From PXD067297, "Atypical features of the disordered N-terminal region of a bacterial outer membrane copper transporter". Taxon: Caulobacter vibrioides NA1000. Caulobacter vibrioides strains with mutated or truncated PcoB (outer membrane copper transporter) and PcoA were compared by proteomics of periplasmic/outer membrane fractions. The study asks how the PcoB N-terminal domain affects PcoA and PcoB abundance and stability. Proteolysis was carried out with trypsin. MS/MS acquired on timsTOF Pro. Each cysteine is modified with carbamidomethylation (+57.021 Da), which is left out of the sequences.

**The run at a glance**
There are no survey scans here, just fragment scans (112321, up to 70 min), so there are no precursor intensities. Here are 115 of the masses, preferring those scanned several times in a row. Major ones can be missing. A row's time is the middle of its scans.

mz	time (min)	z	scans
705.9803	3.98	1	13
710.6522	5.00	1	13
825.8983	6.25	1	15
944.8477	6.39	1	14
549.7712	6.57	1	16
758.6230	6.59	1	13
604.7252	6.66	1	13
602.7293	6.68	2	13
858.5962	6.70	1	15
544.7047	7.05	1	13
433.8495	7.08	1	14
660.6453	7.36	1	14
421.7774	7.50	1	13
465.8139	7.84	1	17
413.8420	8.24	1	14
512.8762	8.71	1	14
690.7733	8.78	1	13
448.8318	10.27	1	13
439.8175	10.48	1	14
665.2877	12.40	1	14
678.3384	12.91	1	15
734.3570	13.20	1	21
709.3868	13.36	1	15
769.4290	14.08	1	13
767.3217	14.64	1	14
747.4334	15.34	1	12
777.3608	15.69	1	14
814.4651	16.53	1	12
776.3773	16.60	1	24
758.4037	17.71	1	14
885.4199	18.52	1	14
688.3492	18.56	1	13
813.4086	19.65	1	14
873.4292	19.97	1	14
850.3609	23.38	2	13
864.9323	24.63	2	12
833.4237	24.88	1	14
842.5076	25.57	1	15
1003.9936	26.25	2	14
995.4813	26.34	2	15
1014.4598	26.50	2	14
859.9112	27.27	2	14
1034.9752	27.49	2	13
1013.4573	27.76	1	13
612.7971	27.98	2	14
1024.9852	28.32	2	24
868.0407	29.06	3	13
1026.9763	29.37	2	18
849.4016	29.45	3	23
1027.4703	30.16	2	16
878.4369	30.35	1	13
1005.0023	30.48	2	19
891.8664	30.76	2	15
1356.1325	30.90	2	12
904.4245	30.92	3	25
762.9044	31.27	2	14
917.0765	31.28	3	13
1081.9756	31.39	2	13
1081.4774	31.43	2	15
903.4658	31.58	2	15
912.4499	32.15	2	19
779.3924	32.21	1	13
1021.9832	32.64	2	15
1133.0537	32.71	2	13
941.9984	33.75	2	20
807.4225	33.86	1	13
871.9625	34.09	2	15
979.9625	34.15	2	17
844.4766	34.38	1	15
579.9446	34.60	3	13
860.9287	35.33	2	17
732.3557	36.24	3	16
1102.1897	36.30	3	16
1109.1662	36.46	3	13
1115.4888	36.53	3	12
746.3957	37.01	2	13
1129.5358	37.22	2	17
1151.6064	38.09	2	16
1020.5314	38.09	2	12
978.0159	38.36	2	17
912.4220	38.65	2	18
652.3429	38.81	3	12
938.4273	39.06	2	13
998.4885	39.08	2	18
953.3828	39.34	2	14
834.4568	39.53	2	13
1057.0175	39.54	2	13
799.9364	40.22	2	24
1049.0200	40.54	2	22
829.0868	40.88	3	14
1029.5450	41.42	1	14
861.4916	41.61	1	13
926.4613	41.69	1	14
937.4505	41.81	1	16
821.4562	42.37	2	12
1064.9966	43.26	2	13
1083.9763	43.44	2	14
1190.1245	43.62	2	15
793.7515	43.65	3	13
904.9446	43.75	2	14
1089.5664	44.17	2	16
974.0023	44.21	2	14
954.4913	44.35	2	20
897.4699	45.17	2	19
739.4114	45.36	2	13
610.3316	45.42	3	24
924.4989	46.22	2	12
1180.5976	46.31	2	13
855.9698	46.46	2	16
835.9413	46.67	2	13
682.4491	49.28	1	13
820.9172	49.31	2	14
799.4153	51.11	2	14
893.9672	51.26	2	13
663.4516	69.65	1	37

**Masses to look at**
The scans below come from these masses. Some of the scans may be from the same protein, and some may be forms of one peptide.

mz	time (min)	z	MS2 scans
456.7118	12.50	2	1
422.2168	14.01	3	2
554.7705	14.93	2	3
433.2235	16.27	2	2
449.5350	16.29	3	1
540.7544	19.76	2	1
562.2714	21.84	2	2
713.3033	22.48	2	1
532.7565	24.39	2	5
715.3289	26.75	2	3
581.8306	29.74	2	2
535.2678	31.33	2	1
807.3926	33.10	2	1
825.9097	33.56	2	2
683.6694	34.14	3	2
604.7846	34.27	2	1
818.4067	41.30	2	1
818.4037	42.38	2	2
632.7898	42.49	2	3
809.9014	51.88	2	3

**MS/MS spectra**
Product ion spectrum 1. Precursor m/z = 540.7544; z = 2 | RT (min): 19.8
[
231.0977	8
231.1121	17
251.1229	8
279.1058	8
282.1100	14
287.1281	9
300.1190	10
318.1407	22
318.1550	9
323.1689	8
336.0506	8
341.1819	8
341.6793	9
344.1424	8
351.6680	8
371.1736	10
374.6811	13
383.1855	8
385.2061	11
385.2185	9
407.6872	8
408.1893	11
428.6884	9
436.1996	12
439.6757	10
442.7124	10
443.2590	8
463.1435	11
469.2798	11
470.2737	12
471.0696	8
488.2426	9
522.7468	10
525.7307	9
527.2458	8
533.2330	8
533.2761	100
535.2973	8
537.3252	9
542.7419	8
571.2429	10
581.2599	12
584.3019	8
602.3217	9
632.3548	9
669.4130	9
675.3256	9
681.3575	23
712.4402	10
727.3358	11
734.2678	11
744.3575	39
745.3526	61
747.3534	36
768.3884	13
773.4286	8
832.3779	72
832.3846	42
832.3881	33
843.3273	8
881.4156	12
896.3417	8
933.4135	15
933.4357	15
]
What each peak is: 533.2761 [y_5], 745.3526 [y_7], 832.3881 [y_8], 933.4357 [y_9], 469.2798 [y_5-CH4SO], 584.3019 [y_6-CH4SO], 681.3575 [y_7-CH4SO], 727.3358 [y_7-H2O], 768.3884 [y_8-CH4SO], 407.6872 [y_8-H2O++], 408.1893 [y_8-NH3++], 231.1121 [b_2-H2O], 318.1407 [b_3-H2O], 282.1100 [int SPD-H2O], 300.1190 [int SPD]
Assignment: FTSPDPAAM(+15.99)K
Certainty: 0.85
Lower-ranked matches: something unlisted, 0.15
Source protein: 4-hydroxyphenylpyruvate dioxygenase (CCNA_02616, A0A0H3CB33)

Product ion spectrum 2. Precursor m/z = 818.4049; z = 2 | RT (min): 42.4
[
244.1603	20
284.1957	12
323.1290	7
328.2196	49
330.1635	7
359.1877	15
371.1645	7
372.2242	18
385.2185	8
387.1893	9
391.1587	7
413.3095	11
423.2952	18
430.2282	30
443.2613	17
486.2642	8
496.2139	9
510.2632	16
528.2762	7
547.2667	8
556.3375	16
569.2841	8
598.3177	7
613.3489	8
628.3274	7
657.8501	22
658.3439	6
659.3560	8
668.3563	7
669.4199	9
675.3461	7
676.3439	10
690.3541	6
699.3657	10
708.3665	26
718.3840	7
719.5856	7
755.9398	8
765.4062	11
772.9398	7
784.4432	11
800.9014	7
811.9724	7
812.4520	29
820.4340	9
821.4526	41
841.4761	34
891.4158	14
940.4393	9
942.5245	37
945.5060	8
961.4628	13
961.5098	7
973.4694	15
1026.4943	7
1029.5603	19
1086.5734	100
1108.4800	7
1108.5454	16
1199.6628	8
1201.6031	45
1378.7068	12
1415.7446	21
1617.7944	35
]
What each peak is: 359.1877 [y_3], 430.2282 [y_4], 961.4628 [y_9], 1108.5454 [y_10], 690.3541 [y_13++], 528.2762 [b_6], 675.3461 [b_7], 891.4158 [b_9], 510.2632 [b_6-H2O]
Assignment: GQATGLFSQ(+0.98)AMIAPDK
Certainty: 0.75
Lower-ranked matches: something unlisted, 0.25
Source protein: 4-hydroxyphenylpyruvate dioxygenase (CCNA_02616, A0A0H3CB33), if the peptide is right

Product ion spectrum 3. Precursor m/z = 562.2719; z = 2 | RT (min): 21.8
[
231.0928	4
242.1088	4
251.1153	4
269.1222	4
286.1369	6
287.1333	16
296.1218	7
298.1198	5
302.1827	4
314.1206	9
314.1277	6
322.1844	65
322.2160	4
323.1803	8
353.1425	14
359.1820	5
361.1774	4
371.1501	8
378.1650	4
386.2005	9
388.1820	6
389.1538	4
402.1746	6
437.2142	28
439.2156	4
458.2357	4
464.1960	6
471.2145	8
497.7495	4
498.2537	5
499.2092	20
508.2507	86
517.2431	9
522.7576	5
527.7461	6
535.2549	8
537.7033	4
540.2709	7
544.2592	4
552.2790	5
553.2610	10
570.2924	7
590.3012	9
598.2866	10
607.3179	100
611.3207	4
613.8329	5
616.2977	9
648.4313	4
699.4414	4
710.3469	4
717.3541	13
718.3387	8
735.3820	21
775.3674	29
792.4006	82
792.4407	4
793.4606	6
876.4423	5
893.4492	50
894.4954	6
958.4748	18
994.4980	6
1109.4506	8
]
What each peak is: 322.1844 [y_2], 437.2142 [y_3], 508.2507 [y_4], 607.3179 [y_5], 735.3820 [y_6], 792.4006 [y_7], 893.4492 [y_8], 994.4980 [y_9], 497.7495 [y_9++], 616.2977 [b_6], 590.3012 [y_5-NH3], 717.3541 [y_6-H2O], 718.3387 [y_6-NH3], 359.1820 [y_6-H2O++], 775.3674 [y_7-NH3], 371.1501 [b_4-H2O], 499.2092 [b_5-H2O], 598.2866 [b_6-H2O], 553.2610 [precursor-H2O++], 269.1222 [int TGQ-H2O], 287.1333 [int TGQ], 386.2005 [int TGQV], 388.1820 [int TTGQ]
Assignment: ETTGQVADFR
Certainty: 0.99
Lower-ranked matches: none
Source protein: 4-hydroxyphenylpyruvate dioxygenase (CCNA_02616, A0A0H3CB33)

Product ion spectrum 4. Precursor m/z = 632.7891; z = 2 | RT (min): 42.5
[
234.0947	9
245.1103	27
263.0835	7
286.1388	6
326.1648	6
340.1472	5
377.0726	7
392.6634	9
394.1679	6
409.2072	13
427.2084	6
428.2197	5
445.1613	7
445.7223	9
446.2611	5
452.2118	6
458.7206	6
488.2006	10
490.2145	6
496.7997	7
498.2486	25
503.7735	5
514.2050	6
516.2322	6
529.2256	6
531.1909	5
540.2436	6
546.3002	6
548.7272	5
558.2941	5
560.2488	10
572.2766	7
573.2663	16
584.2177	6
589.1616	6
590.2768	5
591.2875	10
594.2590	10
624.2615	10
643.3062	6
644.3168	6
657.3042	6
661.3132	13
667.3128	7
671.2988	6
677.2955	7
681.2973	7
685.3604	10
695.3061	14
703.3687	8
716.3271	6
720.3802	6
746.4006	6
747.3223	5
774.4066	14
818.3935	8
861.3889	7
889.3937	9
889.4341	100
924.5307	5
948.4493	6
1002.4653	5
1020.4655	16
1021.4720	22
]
What each peak is: 245.1103 [y_2], 498.2486 [b_5], 661.3132 [b_6], 774.4066 [b_7], 889.4341 [b_8], 1020.4655 [b_9], 643.3062 [b_6-H2O], 1002.4653 [b_9-H2O], 746.4006 [a_7], 590.2768 [int PDITY]
Assignment: APDITYIDMPE
Certainty: 0.98
Lower-ranked matches: none
Source protein: ADP-L-glycero-D-manno-heptose-6-epimerase (hldD, A0A0H3C831)

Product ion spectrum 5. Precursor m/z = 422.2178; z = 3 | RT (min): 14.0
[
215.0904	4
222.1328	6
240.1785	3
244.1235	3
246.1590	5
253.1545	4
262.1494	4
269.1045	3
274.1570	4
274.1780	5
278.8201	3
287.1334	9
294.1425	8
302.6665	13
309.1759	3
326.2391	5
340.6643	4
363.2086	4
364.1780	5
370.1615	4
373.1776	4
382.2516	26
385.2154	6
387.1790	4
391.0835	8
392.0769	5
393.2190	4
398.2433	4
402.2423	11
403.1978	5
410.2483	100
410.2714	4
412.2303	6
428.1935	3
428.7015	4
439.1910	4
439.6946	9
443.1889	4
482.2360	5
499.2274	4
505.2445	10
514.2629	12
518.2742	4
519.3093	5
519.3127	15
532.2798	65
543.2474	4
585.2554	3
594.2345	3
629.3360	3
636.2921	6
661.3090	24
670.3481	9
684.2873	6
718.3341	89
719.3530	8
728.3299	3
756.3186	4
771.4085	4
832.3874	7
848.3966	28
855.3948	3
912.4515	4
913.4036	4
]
What each peak is: 532.2798 [y_4], 661.3090 [y_5], 718.3341 [y_6], 855.3948 [y_7], 428.1935 [y_7++], 505.2445 [y_9++], 410.2483 [b_4], 274.1570 [b_5++], 302.6665 [b_6++], 848.3966 [b_8], 287.1334 [y_2-NH3], 514.2629 [y_4-H2O], 393.2190 [b_4-NH3], 382.2516 [a_4]
Assignment: RVPGHGEDLER
Certainty: 0.99
Lower-ranked matches: none
Source protein: 4-hydroxyphenylpyruvate dioxygenase (CCNA_02616, A0A0H3CB33)

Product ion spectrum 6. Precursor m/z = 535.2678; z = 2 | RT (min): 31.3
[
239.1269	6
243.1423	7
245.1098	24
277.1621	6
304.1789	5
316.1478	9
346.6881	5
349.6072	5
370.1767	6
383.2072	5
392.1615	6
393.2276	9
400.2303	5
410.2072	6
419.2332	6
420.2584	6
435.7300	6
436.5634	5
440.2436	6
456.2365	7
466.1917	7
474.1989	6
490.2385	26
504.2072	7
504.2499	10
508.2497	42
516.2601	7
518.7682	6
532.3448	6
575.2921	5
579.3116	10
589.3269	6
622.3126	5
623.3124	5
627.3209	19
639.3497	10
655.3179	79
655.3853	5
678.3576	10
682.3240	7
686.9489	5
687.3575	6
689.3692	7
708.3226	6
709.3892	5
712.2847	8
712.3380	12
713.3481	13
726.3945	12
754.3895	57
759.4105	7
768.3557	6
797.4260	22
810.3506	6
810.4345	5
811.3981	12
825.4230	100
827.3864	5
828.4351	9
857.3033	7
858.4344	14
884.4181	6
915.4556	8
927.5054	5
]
What each peak is: 245.1098 [y_2], 316.1478 [y_3], 393.2276 [b_4], 508.2497 [b_5], 655.3179 [b_6], 754.3895 [b_7], 825.4230 [b_8], 304.1789 [b_3-H2O], 490.2385 [b_5-H2O], 627.3209 [a_6], 726.3945 [a_7], 797.4260 [a_8]
Assignment: HAIADFVAPE
Certainty: 0.99
Lower-ranked matches: none
Source protein: ADP-L-glycero-D-manno-heptose-6-epimerase (hldD, A0A0H3C831)

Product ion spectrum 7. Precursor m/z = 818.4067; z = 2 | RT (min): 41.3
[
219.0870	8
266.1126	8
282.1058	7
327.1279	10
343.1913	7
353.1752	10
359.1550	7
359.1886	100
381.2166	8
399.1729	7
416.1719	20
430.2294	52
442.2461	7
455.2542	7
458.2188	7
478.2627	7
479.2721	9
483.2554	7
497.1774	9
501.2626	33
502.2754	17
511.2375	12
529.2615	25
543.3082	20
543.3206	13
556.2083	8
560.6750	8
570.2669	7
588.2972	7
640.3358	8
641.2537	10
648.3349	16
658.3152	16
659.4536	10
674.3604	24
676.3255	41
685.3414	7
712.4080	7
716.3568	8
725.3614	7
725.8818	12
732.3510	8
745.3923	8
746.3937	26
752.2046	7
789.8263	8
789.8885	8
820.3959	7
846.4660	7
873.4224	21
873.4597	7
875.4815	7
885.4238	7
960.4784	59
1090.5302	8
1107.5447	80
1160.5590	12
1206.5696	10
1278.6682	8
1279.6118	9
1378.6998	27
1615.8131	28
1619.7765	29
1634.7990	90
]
What each peak is: 359.1886 [y_3], 430.2294 [y_4], 543.3082 [y_5], 674.3604 [y_6], 745.3923 [y_7], 873.4597 [y_8], 960.4784 [y_9], 1107.5447 [y_10], 1378.6998 [y_13], 725.3614 [y_14++], 789.8885 [y_15++], 359.1550 [b_4], 416.1719 [b_5], 529.2615 [b_6], 676.3255 [b_7], 1206.5696 [b_12], 1090.5302 [y_10-NH3], 716.3568 [y_14-H2O++], 658.3152 [b_7-H2O], 873.4224 [b_9-H2O], 501.2626 [a_6], 648.3349 [a_7]
Assignment: GQ(+0.98)ATGLFSQAMIAPDK
Certainty: 0.98
Lower-ranked matches: none
Source protein: 4-hydroxyphenylpyruvate dioxygenase (CCNA_02616, A0A0H3CB33)

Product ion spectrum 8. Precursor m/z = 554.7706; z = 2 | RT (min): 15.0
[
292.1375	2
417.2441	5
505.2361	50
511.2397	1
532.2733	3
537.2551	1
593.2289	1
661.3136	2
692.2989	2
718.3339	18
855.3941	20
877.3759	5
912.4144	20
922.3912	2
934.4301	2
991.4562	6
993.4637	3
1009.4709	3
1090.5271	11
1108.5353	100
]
Relative to scan 5, this peptide measures about 156.10 Da lighter. Shared peaks include scan 5's y_4, y_5, y_6, y_7 and y_9++. Shifted by that mass: that scan's b_8 to 692.2989 (b_7 here).
What each peak is: 417.2441 [y_3], 532.2733 [y_4], 661.3136 [y_5], 718.3339 [y_6], 855.3941 [y_7], 912.4144 [y_8], 1009.4709 [y_9], 505.2361 [y_9++], 692.2989 [b_7], 934.4301 [b_9], 991.4562 [y_9-H2O], 1108.5353 [precursor], 292.1375 [int PGH], 593.2289 [int PGHGED]
Assignment: VPGHGEDLER
Certainty: 0.99
Lower-ranked matches: none
Source protein: 4-hydroxyphenylpyruvate dioxygenase (CCNA_02616, A0A0H3CB33)

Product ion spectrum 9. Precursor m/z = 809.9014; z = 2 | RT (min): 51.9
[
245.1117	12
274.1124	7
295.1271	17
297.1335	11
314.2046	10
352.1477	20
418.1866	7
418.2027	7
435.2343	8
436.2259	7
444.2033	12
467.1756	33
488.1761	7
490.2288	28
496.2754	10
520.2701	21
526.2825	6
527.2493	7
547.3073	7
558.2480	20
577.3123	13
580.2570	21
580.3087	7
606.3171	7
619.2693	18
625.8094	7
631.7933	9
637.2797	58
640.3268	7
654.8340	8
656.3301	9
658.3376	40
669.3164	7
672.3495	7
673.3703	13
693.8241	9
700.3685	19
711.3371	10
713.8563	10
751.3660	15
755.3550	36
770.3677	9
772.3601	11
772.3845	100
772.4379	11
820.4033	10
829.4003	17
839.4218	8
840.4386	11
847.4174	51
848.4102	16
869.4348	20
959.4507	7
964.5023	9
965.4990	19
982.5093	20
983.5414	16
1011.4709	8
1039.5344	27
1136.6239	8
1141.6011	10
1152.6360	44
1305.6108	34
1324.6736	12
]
What each peak is: 295.1271 [y_2], 352.1477 [y_3], 467.1756 [y_4], 580.2570 [y_5], 637.2797 [y_6], 847.4174 [y_8], 1305.6108 [y_12], 314.2046 [b_3], 658.3376 [b_6], 772.3845 [b_7], 869.4348 [b_8], 982.5093 [b_9], 1039.5344 [b_10], 1152.6360 [b_11], 1324.6736 [b_13], 619.2693 [y_6-H2O], 829.4003 [y_8-H2O], 640.3268 [b_6-H2O], 755.3550 [b_7-NH3], 964.5023 [b_9-H2O], 965.4990 [b_9-NH3], 444.2033 [int VTDQ], 496.2754 [int PLGLD]
Assignment: TLVTDQNPLGLDGFE
Certainty: 0.99
Lower-ranked matches: none
Source protein: 4-hydroxyphenylpyruvate dioxygenase (CCNA_02616, A0A0H3CB33)

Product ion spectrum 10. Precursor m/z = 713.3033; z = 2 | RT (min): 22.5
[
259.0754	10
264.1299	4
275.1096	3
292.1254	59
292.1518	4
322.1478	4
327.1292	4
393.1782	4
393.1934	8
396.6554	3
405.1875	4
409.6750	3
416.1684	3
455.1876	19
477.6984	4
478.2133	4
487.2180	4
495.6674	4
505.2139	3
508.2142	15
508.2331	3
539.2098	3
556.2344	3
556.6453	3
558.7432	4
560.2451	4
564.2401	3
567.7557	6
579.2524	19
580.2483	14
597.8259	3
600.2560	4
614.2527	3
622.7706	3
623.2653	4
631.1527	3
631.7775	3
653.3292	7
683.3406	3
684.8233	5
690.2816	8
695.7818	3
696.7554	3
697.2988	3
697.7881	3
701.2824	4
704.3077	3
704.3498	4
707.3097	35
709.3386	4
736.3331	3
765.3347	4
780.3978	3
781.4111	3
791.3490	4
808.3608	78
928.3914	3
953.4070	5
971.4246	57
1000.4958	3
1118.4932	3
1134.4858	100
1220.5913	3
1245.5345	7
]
What each peak is: 393.1934 [y_3], 508.2142 [y_4], 579.2524 [y_5], 707.3097 [y_6], 808.3608 [y_7], 971.4246 [y_8], 1134.4858 [y_9], 567.7557 [y_9++], 631.7775 [y_10++], 292.1254 [b_2], 455.1876 [b_3], 690.2816 [y_6-NH3], 791.3490 [y_7-NH3], 953.4070 [y_8-H2O], 477.6984 [y_8-NH3++], 558.7432 [y_9-H2O++], 1245.5345 [y_10-NH3], 622.7706 [y_10-H2O++], 623.2653 [y_10-NH3++], 600.2560 [b_4-H2O], 701.2824 [b_5-H2O], 264.1299 [a_2], 704.3077 [precursor-H2O++], 393.1782 [int YTQ]
Assignment: YQYYTQADMSR
Certainty: 0.99
Lower-ranked matches: none
Source protein: ADP-L-glycero-D-manno-heptose-6-epimerase (hldD, A0A0H3C831)

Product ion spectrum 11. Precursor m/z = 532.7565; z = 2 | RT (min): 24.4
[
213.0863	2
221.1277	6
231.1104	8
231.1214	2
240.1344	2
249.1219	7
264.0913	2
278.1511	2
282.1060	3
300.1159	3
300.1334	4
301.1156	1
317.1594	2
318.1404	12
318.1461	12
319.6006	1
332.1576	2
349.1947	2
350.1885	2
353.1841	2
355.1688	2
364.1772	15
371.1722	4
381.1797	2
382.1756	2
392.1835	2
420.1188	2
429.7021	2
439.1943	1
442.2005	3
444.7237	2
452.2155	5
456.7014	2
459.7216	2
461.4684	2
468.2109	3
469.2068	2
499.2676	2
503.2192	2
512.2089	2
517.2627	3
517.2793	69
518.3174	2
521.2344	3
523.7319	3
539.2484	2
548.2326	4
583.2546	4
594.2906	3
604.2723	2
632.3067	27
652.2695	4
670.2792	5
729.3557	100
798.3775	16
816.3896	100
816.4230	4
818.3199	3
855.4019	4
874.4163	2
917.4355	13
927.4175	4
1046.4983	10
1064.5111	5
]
Compared with scan 1, the neutral mass is about 16.00 Da lighter. Shifted by that mass: that scan's y_5 to 517.2793, y_7 to 729.3557, y_8 to 816.3896, y_9 to 917.4355.
What each peak is: 278.1511 [y_2], 517.2793 [y_5], 632.3067 [y_6], 729.3557 [y_7], 816.3896 [y_8], 917.4355 [y_9], 249.1219 [b_2], 548.2326 [b_5], 798.3775 [y_8-H2O], 231.1104 [b_2-H2O], 318.1461 [b_3-H2O], 221.1277 [a_2], 213.0863 [int PD], 240.1344 [int PAA], 282.1060 [int SPD-H2O], 300.1159 [int SPD], 371.1722 [int PAAM], 452.2155 [int PDPAA], 583.2546 [int PDPAAM]
Assignment: FTSPDPAAMK
Certainty: 0.99
Lower-ranked matches: none
Source protein: 4-hydroxyphenylpyruvate dioxygenase (CCNA_02616, A0A0H3CB33)

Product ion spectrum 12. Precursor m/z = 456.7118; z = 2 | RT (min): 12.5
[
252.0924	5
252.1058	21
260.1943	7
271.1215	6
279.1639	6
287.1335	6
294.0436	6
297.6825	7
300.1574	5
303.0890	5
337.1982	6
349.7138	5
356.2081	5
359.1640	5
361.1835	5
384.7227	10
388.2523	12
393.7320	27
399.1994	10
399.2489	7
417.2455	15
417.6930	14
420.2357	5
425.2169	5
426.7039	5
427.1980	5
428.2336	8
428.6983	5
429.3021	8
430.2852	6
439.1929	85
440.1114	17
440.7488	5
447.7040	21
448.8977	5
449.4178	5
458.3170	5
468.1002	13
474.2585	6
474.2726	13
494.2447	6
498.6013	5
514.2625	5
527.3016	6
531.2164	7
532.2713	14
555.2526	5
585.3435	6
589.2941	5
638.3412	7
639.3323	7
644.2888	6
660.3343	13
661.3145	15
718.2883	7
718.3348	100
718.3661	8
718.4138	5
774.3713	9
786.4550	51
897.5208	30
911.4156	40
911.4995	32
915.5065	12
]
Relative to scan 8, the neutral mass is about 196.12 Da lighter. Shared peaks include that scan's y_3, y_4, y_5 and y_6.
What each peak is: 417.2455 [y_3], 532.2713 [y_4], 661.3145 [y_5], 718.3348 [y_6], 252.1058 [b_3], 287.1335 [y_2-NH3], 514.2625 [y_4-H2O], 644.2888 [y_5-NH3], 447.7040 [precursor-H2O++]
Assignment: GHGEDLER
Certainty: 0.98
Lower-ranked matches: none
Source protein: 4-hydroxyphenylpyruvate dioxygenase (CCNA_02616, A0A0H3CB33)

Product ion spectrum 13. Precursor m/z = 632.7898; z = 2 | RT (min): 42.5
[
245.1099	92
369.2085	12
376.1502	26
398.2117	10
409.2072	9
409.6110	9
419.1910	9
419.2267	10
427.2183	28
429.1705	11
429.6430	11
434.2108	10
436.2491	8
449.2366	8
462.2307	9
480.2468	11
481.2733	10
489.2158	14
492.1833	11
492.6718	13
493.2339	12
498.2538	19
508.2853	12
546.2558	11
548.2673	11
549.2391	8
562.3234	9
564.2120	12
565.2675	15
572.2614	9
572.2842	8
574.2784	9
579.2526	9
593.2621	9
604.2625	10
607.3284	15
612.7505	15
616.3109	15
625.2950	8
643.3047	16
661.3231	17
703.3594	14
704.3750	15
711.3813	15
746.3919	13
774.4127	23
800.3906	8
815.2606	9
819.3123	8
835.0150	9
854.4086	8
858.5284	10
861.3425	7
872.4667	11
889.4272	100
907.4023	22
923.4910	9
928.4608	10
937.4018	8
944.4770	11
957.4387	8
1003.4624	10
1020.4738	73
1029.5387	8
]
The same precursor as scan 4 and at about the same time. The peaks in common include that scan's b_5, b_6, b_7, b_8, b_9 and y_2.
What each peak is: 245.1099 [y_2], 376.1502 [y_3], 604.2625 [y_5], 498.2538 [b_5], 661.3231 [b_6], 774.4127 [b_7], 889.4272 [b_8], 1020.4738 [b_9], 480.2468 [b_5-H2O], 643.3047 [b_6-H2O], 427.2183 [int PDIT], 703.3594 [int PDITYI]
Assignment: APDITYIDMPE
Certainty: 0.98
Lower-ranked matches: none
Source protein: ADP-L-glycero-D-manno-heptose-6-epimerase (hldD, A0A0H3C831)

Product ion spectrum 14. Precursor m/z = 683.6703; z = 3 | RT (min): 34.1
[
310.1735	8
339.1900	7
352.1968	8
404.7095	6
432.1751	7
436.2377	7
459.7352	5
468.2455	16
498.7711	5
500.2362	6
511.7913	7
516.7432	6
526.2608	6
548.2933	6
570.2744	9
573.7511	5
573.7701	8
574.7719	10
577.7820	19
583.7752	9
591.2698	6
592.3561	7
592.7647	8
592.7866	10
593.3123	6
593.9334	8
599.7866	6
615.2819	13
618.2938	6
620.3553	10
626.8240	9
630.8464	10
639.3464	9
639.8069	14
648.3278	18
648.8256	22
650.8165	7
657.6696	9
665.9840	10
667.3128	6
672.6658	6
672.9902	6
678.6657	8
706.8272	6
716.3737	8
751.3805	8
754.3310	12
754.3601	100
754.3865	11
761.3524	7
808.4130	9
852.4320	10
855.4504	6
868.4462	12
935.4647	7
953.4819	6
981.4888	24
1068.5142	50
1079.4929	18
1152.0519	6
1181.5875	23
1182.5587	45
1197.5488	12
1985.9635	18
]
What each peak is: 754.3601 [y_6], 981.4888 [y_8], 1197.5488 [y_10], 436.2377 [b_4], 620.3553 [b_6], 751.3805 [b_7], 852.4320 [b_8], 953.4819 [b_9], 1068.5142 [b_10], 1182.5587 [b_11], 648.3278 [b_12++], 1079.4929 [y_9-NH3], 706.8272 [y_12-NH3++], 935.4647 [b_9-H2O], 468.2455 [b_9-H2O++], 639.8069 [b_12-NH3++], 592.3561 [a_6], 432.1751 [int TTDN], 648.8256 [b_12++ M+1]
Assignment: GIQHLAMTTDNIYDTVEK
Certainty: 0.90
Lower-ranked matches: none
Source protein: 4-hydroxyphenylpyruvate dioxygenase (CCNA_02616, A0A0H3CB33)

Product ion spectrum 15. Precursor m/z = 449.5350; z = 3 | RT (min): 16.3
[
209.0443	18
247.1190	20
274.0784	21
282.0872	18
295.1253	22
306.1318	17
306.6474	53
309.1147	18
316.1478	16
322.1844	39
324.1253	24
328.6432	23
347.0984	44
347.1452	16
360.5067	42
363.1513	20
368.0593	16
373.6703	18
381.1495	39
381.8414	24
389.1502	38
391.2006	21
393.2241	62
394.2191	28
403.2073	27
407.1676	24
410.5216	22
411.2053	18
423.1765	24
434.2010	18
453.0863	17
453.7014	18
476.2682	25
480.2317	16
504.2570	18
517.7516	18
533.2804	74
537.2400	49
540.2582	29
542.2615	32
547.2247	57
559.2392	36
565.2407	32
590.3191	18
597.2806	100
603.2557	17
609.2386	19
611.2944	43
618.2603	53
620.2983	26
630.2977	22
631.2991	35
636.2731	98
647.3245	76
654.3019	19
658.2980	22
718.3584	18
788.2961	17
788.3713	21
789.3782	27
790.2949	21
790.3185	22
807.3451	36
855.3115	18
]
What each peak is: 322.1844 [y_2], 393.2241 [y_3], 540.2582 [y_4], 597.2806 [y_5], 324.1253 [b_3], 381.1495 [b_4], 565.2407 [b_6], 636.2731 [b_7], 807.3451 [b_9], 533.2804 [y_5-CH4SO], 647.3245 [y_6-CH4SO], 718.3584 [y_7-CH4SO], 547.2247 [b_6-H2O], 618.2603 [b_7-H2O], 790.3185 [b_9-NH3], 537.2400 [a_6], 407.1676 [int DHGP]
Assignment: ADHGPSANGM(+15.99)AFR
Certainty: 0.99
Lower-ranked matches: none
Source protein: 4-hydroxyphenylpyruvate dioxygenase (CCNA_02616, A0A0H3CB33)

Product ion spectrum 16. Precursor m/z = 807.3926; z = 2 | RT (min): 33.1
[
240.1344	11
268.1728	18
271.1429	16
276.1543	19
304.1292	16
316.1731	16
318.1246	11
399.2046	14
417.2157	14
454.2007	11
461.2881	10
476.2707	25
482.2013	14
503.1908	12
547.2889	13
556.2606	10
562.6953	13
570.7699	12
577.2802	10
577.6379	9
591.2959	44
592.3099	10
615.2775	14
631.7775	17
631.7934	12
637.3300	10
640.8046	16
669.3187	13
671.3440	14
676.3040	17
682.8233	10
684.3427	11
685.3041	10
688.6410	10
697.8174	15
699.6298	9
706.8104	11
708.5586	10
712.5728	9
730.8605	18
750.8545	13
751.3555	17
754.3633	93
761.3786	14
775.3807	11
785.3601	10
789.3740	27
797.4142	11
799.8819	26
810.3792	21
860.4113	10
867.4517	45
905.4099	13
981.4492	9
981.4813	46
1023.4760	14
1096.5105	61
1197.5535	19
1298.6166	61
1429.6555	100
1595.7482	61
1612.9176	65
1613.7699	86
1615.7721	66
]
Relative to scan 14, this peptide measures about 435.22 Da lighter. Recurring here: scan 14's y_6, y_8 and y_10. Moved by the same mass: that scan's b_8 to 417.2157 (b_4 here).
What each peak is: 276.1543 [y_2], 476.2707 [y_4], 591.2959 [y_5], 754.3633 [y_6], 867.4517 [y_7], 981.4813 [y_8], 1096.5105 [y_9], 1197.5535 [y_10], 1298.6166 [y_11], 1429.6555 [y_12], 750.8545 [y_13++], 316.1731 [b_3], 417.2157 [b_4], 860.4113 [b_8], 1023.4760 [b_9], 640.8046 [y_11-H2O++], 706.8104 [y_12-NH3++], 399.2046 [b_4-H2O], 615.2775 [b_6-H2O], 1613.7699 [precursor], 304.1292 [int AMT], 751.3555 [y_13++ M+1]
Assignment: LAMTTDNIYDTVEK
Certainty: 0.99
Lower-ranked matches: none
Source protein: 4-hydroxyphenylpyruvate dioxygenase (CCNA_02616, A0A0H3CB33)

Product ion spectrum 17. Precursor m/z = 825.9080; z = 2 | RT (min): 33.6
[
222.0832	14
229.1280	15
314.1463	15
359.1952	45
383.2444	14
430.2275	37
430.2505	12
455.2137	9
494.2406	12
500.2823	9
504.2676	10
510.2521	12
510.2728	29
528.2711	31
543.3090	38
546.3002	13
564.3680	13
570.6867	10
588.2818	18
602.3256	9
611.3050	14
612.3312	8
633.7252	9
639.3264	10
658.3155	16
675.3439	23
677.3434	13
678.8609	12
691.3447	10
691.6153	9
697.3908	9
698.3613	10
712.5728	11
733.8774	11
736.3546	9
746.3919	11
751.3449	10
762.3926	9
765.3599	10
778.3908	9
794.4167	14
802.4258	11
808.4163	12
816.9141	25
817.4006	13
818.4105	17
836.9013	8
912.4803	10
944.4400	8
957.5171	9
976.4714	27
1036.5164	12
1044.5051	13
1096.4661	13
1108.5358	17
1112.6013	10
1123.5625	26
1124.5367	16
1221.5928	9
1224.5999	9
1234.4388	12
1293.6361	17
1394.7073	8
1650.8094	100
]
Against scan 7, the neutral mass is about 15.00 Da heavier. The peaks in common include scan 7's y_3, y_4 and y_5. Shifted by that mass: scan 7's b_12 to 1221.5928.
What each peak is: 359.1952 [y_3], 430.2275 [y_4], 543.3090 [y_5], 976.4714 [y_9], 1123.5625 [y_10], 1293.6361 [y_12], 1394.7073 [y_13], 528.2711 [b_6], 675.3439 [b_7], 762.3926 [b_8], 1221.5928 [b_12], 697.3908 [y_7-CH4SO], 912.4803 [y_9-CH4SO], 510.2728 [b_6-H2O], 658.3155 [b_7-NH3], 944.4400 [b_10-NH3], 1044.5051 [b_11-CH4SO], 229.1280 [a_3], 500.2823 [a_6], 816.9141 [precursor-H2O++], 817.4006 [precursor-NH3++], 1650.8094 [precursor]
Assignment: GQATGLFSQAM(+15.99)IAPDK
Certainty: 0.99
Lower-ranked matches: none
Source protein: 4-hydroxyphenylpyruvate dioxygenase (CCNA_02616, A0A0H3CB33)

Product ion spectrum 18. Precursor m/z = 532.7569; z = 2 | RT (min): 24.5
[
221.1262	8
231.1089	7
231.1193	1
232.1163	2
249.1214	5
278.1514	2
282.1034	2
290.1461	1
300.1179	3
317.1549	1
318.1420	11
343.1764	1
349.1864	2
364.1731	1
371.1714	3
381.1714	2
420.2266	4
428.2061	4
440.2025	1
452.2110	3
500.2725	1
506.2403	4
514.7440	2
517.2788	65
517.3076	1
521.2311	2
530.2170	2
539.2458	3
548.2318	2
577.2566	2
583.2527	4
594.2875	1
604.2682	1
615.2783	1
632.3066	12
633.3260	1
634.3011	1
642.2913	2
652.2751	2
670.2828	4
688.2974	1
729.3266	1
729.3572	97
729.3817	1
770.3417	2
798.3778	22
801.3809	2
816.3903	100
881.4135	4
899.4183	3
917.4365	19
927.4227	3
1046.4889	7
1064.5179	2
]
The same precursor as scan 11 and at about the same time. Recurring here: that scan's b_2, b_5, y_2, y_5, y_6, y_7, y_8 and y_9.
What each peak is: 278.1514 [y_2], 349.1864 [y_3], 420.2266 [y_4], 517.2788 [y_5], 632.3066 [y_6], 729.3572 [y_7], 816.3903 [y_8], 917.4365 [y_9], 249.1214 [b_2], 548.2318 [b_5], 615.2783 [y_6-NH3], 798.3778 [y_8-H2O], 899.4183 [y_9-H2O], 231.1089 [b_2-H2O], 318.1420 [b_3-H2O], 530.2170 [b_5-H2O], 221.1262 [a_2], 300.1179 [int SPD], 371.1714 [int PAAM], 452.2110 [int PDPAA], 583.2527 [int PDPAAM]
Assignment: FTSPDPAAMK
Certainty: 0.99
Lower-ranked matches: none
Source protein: 4-hydroxyphenylpyruvate dioxygenase (CCNA_02616, A0A0H3CB33)

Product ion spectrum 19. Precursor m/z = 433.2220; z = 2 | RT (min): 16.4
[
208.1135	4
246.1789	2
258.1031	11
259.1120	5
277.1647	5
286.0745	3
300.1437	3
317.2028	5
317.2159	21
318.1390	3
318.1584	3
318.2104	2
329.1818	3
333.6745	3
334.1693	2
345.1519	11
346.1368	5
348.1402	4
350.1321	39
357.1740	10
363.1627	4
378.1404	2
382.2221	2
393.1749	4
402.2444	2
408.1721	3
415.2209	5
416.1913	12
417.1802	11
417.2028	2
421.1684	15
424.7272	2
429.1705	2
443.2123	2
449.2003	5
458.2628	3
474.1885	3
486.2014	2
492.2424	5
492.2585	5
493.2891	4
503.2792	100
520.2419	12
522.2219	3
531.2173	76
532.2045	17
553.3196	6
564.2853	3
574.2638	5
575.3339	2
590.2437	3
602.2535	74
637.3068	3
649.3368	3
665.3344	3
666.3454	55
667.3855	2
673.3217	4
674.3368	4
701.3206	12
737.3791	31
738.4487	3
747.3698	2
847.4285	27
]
What each peak is: 246.1789 [y_2], 317.2159 [y_3], 503.2792 [y_5], 666.3454 [y_6], 333.6745 [y_6++], 737.3791 [y_7], 363.1627 [b_3], 208.1135 [y_4-NH3++], 345.1519 [b_3-H2O], 346.1368 [b_3-NH3], 416.1913 [b_4-H2O], 531.2173 [b_5-H2O], 532.2045 [b_5-NH3], 602.2535 [b_6-H2O], 701.3206 [b_7-H2O], 350.1321 [int YAD], 357.1740 [int ADAV], 421.1684 [int AYAD]
Assignment: QAYADAVK
Certainty: 0.98
Lower-ranked matches: none
Source protein: 4-hydroxyphenylpyruvate dioxygenase (CCNA_02616, A0A0H3CB33)

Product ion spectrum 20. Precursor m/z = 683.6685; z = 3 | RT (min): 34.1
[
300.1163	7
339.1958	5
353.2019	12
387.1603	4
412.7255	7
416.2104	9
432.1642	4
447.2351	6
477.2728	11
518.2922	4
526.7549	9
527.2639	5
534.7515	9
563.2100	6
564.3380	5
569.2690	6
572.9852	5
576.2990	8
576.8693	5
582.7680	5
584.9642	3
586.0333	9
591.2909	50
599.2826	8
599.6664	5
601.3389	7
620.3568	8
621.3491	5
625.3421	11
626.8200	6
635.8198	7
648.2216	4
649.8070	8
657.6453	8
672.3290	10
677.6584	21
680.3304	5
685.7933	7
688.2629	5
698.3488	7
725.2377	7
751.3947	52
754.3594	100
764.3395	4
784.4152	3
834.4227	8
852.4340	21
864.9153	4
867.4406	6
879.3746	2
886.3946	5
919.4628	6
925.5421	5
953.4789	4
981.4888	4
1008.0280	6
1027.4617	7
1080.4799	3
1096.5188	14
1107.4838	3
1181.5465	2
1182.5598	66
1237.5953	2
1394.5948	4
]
The same precursor as scan 14 and at about the same time. Recurring here: that scan's b_6, b_7, b_8, b_9, b_11, y_6 and y_8.
What each peak is: 591.2909 [y_5], 754.3594 [y_6], 867.4406 [y_7], 981.4888 [y_8], 1096.5188 [y_9], 599.2826 [y_10++], 649.8070 [y_11++], 620.3568 [b_6], 751.3947 [b_7], 852.4340 [b_8], 953.4789 [b_9], 534.7515 [b_10++], 1182.5598 [b_11], 834.4227 [b_8-H2O], 582.7680 [b_11-H2O++], 677.6584 [precursor-H2O+++]
Assignment: GIQHLAMTTDNIYDTVEK
Certainty: 0.90
Lower-ranked matches: none
Source protein: 4-hydroxyphenylpyruvate dioxygenase (CCNA_02616, A0A0H3CB33)

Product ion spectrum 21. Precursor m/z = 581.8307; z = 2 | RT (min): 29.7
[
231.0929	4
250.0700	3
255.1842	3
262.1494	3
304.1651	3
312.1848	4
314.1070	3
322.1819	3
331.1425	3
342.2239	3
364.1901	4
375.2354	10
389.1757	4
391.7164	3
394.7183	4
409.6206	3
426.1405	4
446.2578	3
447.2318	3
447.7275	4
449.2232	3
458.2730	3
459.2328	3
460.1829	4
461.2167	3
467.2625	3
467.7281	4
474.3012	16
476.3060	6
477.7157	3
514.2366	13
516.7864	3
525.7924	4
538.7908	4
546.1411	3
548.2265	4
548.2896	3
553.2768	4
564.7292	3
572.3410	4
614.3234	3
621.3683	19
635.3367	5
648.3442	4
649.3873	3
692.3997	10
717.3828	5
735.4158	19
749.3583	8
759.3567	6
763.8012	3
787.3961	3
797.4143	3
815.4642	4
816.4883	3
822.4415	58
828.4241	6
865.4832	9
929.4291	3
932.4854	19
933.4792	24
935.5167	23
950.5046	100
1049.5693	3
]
What each peak is: 262.1494 [y_2], 375.2354 [y_3], 474.3012 [y_4], 621.3683 [y_5], 735.4158 [y_6], 822.4415 [y_7], 950.5046 [y_8], 1049.5693 [y_9], 932.4854 [y_8-H2O], 933.4792 [y_8-NH3]
Assignment: IVQSNFVLSR
Certainty: 0.99
Lower-ranked matches: none
Source protein: ADP-L-glycero-D-manno-heptose-6-epimerase (hldD, A0A0H3C831)

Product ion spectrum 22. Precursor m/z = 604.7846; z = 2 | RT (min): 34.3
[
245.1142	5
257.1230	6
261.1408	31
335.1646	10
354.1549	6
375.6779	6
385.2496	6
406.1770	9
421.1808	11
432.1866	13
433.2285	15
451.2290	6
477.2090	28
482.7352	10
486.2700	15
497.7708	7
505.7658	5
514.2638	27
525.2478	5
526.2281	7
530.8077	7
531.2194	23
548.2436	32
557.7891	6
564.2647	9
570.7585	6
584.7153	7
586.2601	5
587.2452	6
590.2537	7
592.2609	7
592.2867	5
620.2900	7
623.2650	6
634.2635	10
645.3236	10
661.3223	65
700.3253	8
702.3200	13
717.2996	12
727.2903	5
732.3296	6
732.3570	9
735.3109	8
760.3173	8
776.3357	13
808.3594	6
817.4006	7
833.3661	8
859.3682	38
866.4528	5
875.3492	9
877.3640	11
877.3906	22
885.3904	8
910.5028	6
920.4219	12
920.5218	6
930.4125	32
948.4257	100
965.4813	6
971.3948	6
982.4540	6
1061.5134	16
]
What each peak is: 261.1408 [y_2], 433.2285 [y_4], 564.2647 [y_5], 661.3223 [y_6], 732.3570 [y_7], 477.2090 [b_5], 548.2436 [b_6], 776.3357 [b_8], 877.3906 [b_9], 948.4257 [b_10], 1061.5134 [b_11], 531.2194 [b_6-NH3], 859.3682 [b_9-H2O], 930.4125 [b_10-H2O], 920.4219 [a_10]
Assignment: AAGYNAPMTALE
Certainty: 0.99
Lower-ranked matches: none
Source protein: ADP-L-glycero-D-manno-heptose-6-epimerase (hldD, A0A0H3C831)

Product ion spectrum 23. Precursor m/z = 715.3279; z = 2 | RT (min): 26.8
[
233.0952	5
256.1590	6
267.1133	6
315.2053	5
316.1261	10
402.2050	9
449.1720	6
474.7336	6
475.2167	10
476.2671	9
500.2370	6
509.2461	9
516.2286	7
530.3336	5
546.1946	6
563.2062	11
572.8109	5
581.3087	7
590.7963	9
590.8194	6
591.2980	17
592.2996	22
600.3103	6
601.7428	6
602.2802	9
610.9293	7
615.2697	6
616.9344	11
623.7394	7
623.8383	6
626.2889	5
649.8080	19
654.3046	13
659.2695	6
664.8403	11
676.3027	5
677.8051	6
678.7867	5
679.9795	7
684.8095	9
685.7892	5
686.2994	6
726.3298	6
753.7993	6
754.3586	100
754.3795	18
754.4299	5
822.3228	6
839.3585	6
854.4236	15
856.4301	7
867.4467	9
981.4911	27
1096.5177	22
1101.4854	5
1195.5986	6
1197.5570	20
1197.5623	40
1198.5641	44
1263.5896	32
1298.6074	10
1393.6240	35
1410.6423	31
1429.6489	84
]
Relative to scan 16, the neutral mass is about 184.13 Da lighter. Recurring here: scan 16's y_4, y_5, y_6, y_7, y_8, y_9, y_10 and y_11. Shifted by that mass: scan 16's b_9 to 839.3585 (b_7 here).
What each peak is: 476.2671 [y_4], 591.2980 [y_5], 754.3586 [y_6], 867.4467 [y_7], 981.4911 [y_8], 1096.5177 [y_9], 1197.5623 [y_10], 1298.6074 [y_11], 649.8080 [y_11++], 233.0952 [b_2], 449.1720 [b_4], 563.2062 [b_5], 676.3027 [b_6], 839.3585 [b_7], 546.1946 [b_5-NH3], 659.2695 [b_6-NH3], 822.3228 [b_7-NH3], 1429.6489 [precursor], 1198.5641 [y_10 M+1]
Assignment: MTTDNIYDTVEK
Certainty: 0.99
Lower-ranked matches: none
Source protein: 4-hydroxyphenylpyruvate dioxygenase (CCNA_02616, A0A0H3CB33)

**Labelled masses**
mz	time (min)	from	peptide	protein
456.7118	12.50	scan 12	GHGEDLER	4-hydroxyphenylpyruvate dioxygenase (A0A0H3CB33)
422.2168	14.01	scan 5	RVPGHGEDLER	4-hydroxyphenylpyruvate dioxygenase (A0A0H3CB33)
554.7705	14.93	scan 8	VPGHGEDLER	4-hydroxyphenylpyruvate dioxygenase (A0A0H3CB33)
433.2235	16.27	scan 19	QAYADAVK	4-hydroxyphenylpyruvate dioxygenase (A0A0H3CB33)
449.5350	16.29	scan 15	ADHGPSANGM(+15.99)AFR	4-hydroxyphenylpyruvate dioxygenase (A0A0H3CB33)
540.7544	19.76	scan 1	FTSPDPAAM(+15.99)K	4-hydroxyphenylpyruvate dioxygenase (A0A0H3CB33)
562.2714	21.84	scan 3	ETTGQVADFR	4-hydroxyphenylpyruvate dioxygenase (A0A0H3CB33)
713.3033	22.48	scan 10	YQYYTQADMSR	hldD
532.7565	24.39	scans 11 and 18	FTSPDPAAMK	4-hydroxyphenylpyruvate dioxygenase (A0A0H3CB33)
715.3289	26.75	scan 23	MTTDNIYDTVEK	4-hydroxyphenylpyruvate dioxygenase (A0A0H3CB33)
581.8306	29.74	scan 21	IVQSNFVLSR	hldD
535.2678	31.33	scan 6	HAIADFVAPE	hldD
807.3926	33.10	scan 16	LAMTTDNIYDTVEK	4-hydroxyphenylpyruvate dioxygenase (A0A0H3CB33)
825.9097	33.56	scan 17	GQATGLFSQAM(+15.99)IAPDK	4-hydroxyphenylpyruvate dioxygenase (A0A0H3CB33)
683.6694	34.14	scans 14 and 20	GIQHLAMTTDNIYDTVEK	4-hydroxyphenylpyruvate dioxygenase (A0A0H3CB33)
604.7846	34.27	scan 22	AAGYNAPMTALE	hldD
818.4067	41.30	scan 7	GQ(+0.98)ATGLFSQAMIAPDK	4-hydroxyphenylpyruvate dioxygenase (A0A0H3CB33)
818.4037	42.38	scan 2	GQATGLFSQ(+0.98)AMIAPDK (uncertain)	4-hydroxyphenylpyruvate dioxygenase (A0A0H3CB33), if the peptide is right
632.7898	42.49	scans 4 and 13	APDITYIDMPE	hldD
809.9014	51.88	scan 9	TLVTDQNPLGLDGFE	4-hydroxyphenylpyruvate dioxygenase (A0A0H3CB33)

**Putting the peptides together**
- Scans 1, 3, 5, 7, 8, 9, 11, 12, 14, 15, 16, 17, 18, 19, 20 and 23: 12 peptides of 4-hydroxyphenylpyruvate dioxygenase (CCNA_02616, A0A0H3CB33). These scans cover residues 2-16, 20-29, 63-85, 91-98, 197-212, 239-256 and 278-288 of its 357 residues. Scan 2 may belong here too.
- Scans 4, 6, 10, 13, 21 and 22: 5 peptides of ADP-L-glycero-D-manno-heptose-6-epimerase (hldD, A0A0H3C831). These scans cover residues 51-60, 93-102, 275-285, 291-301 and 304-315 of its 333 residues.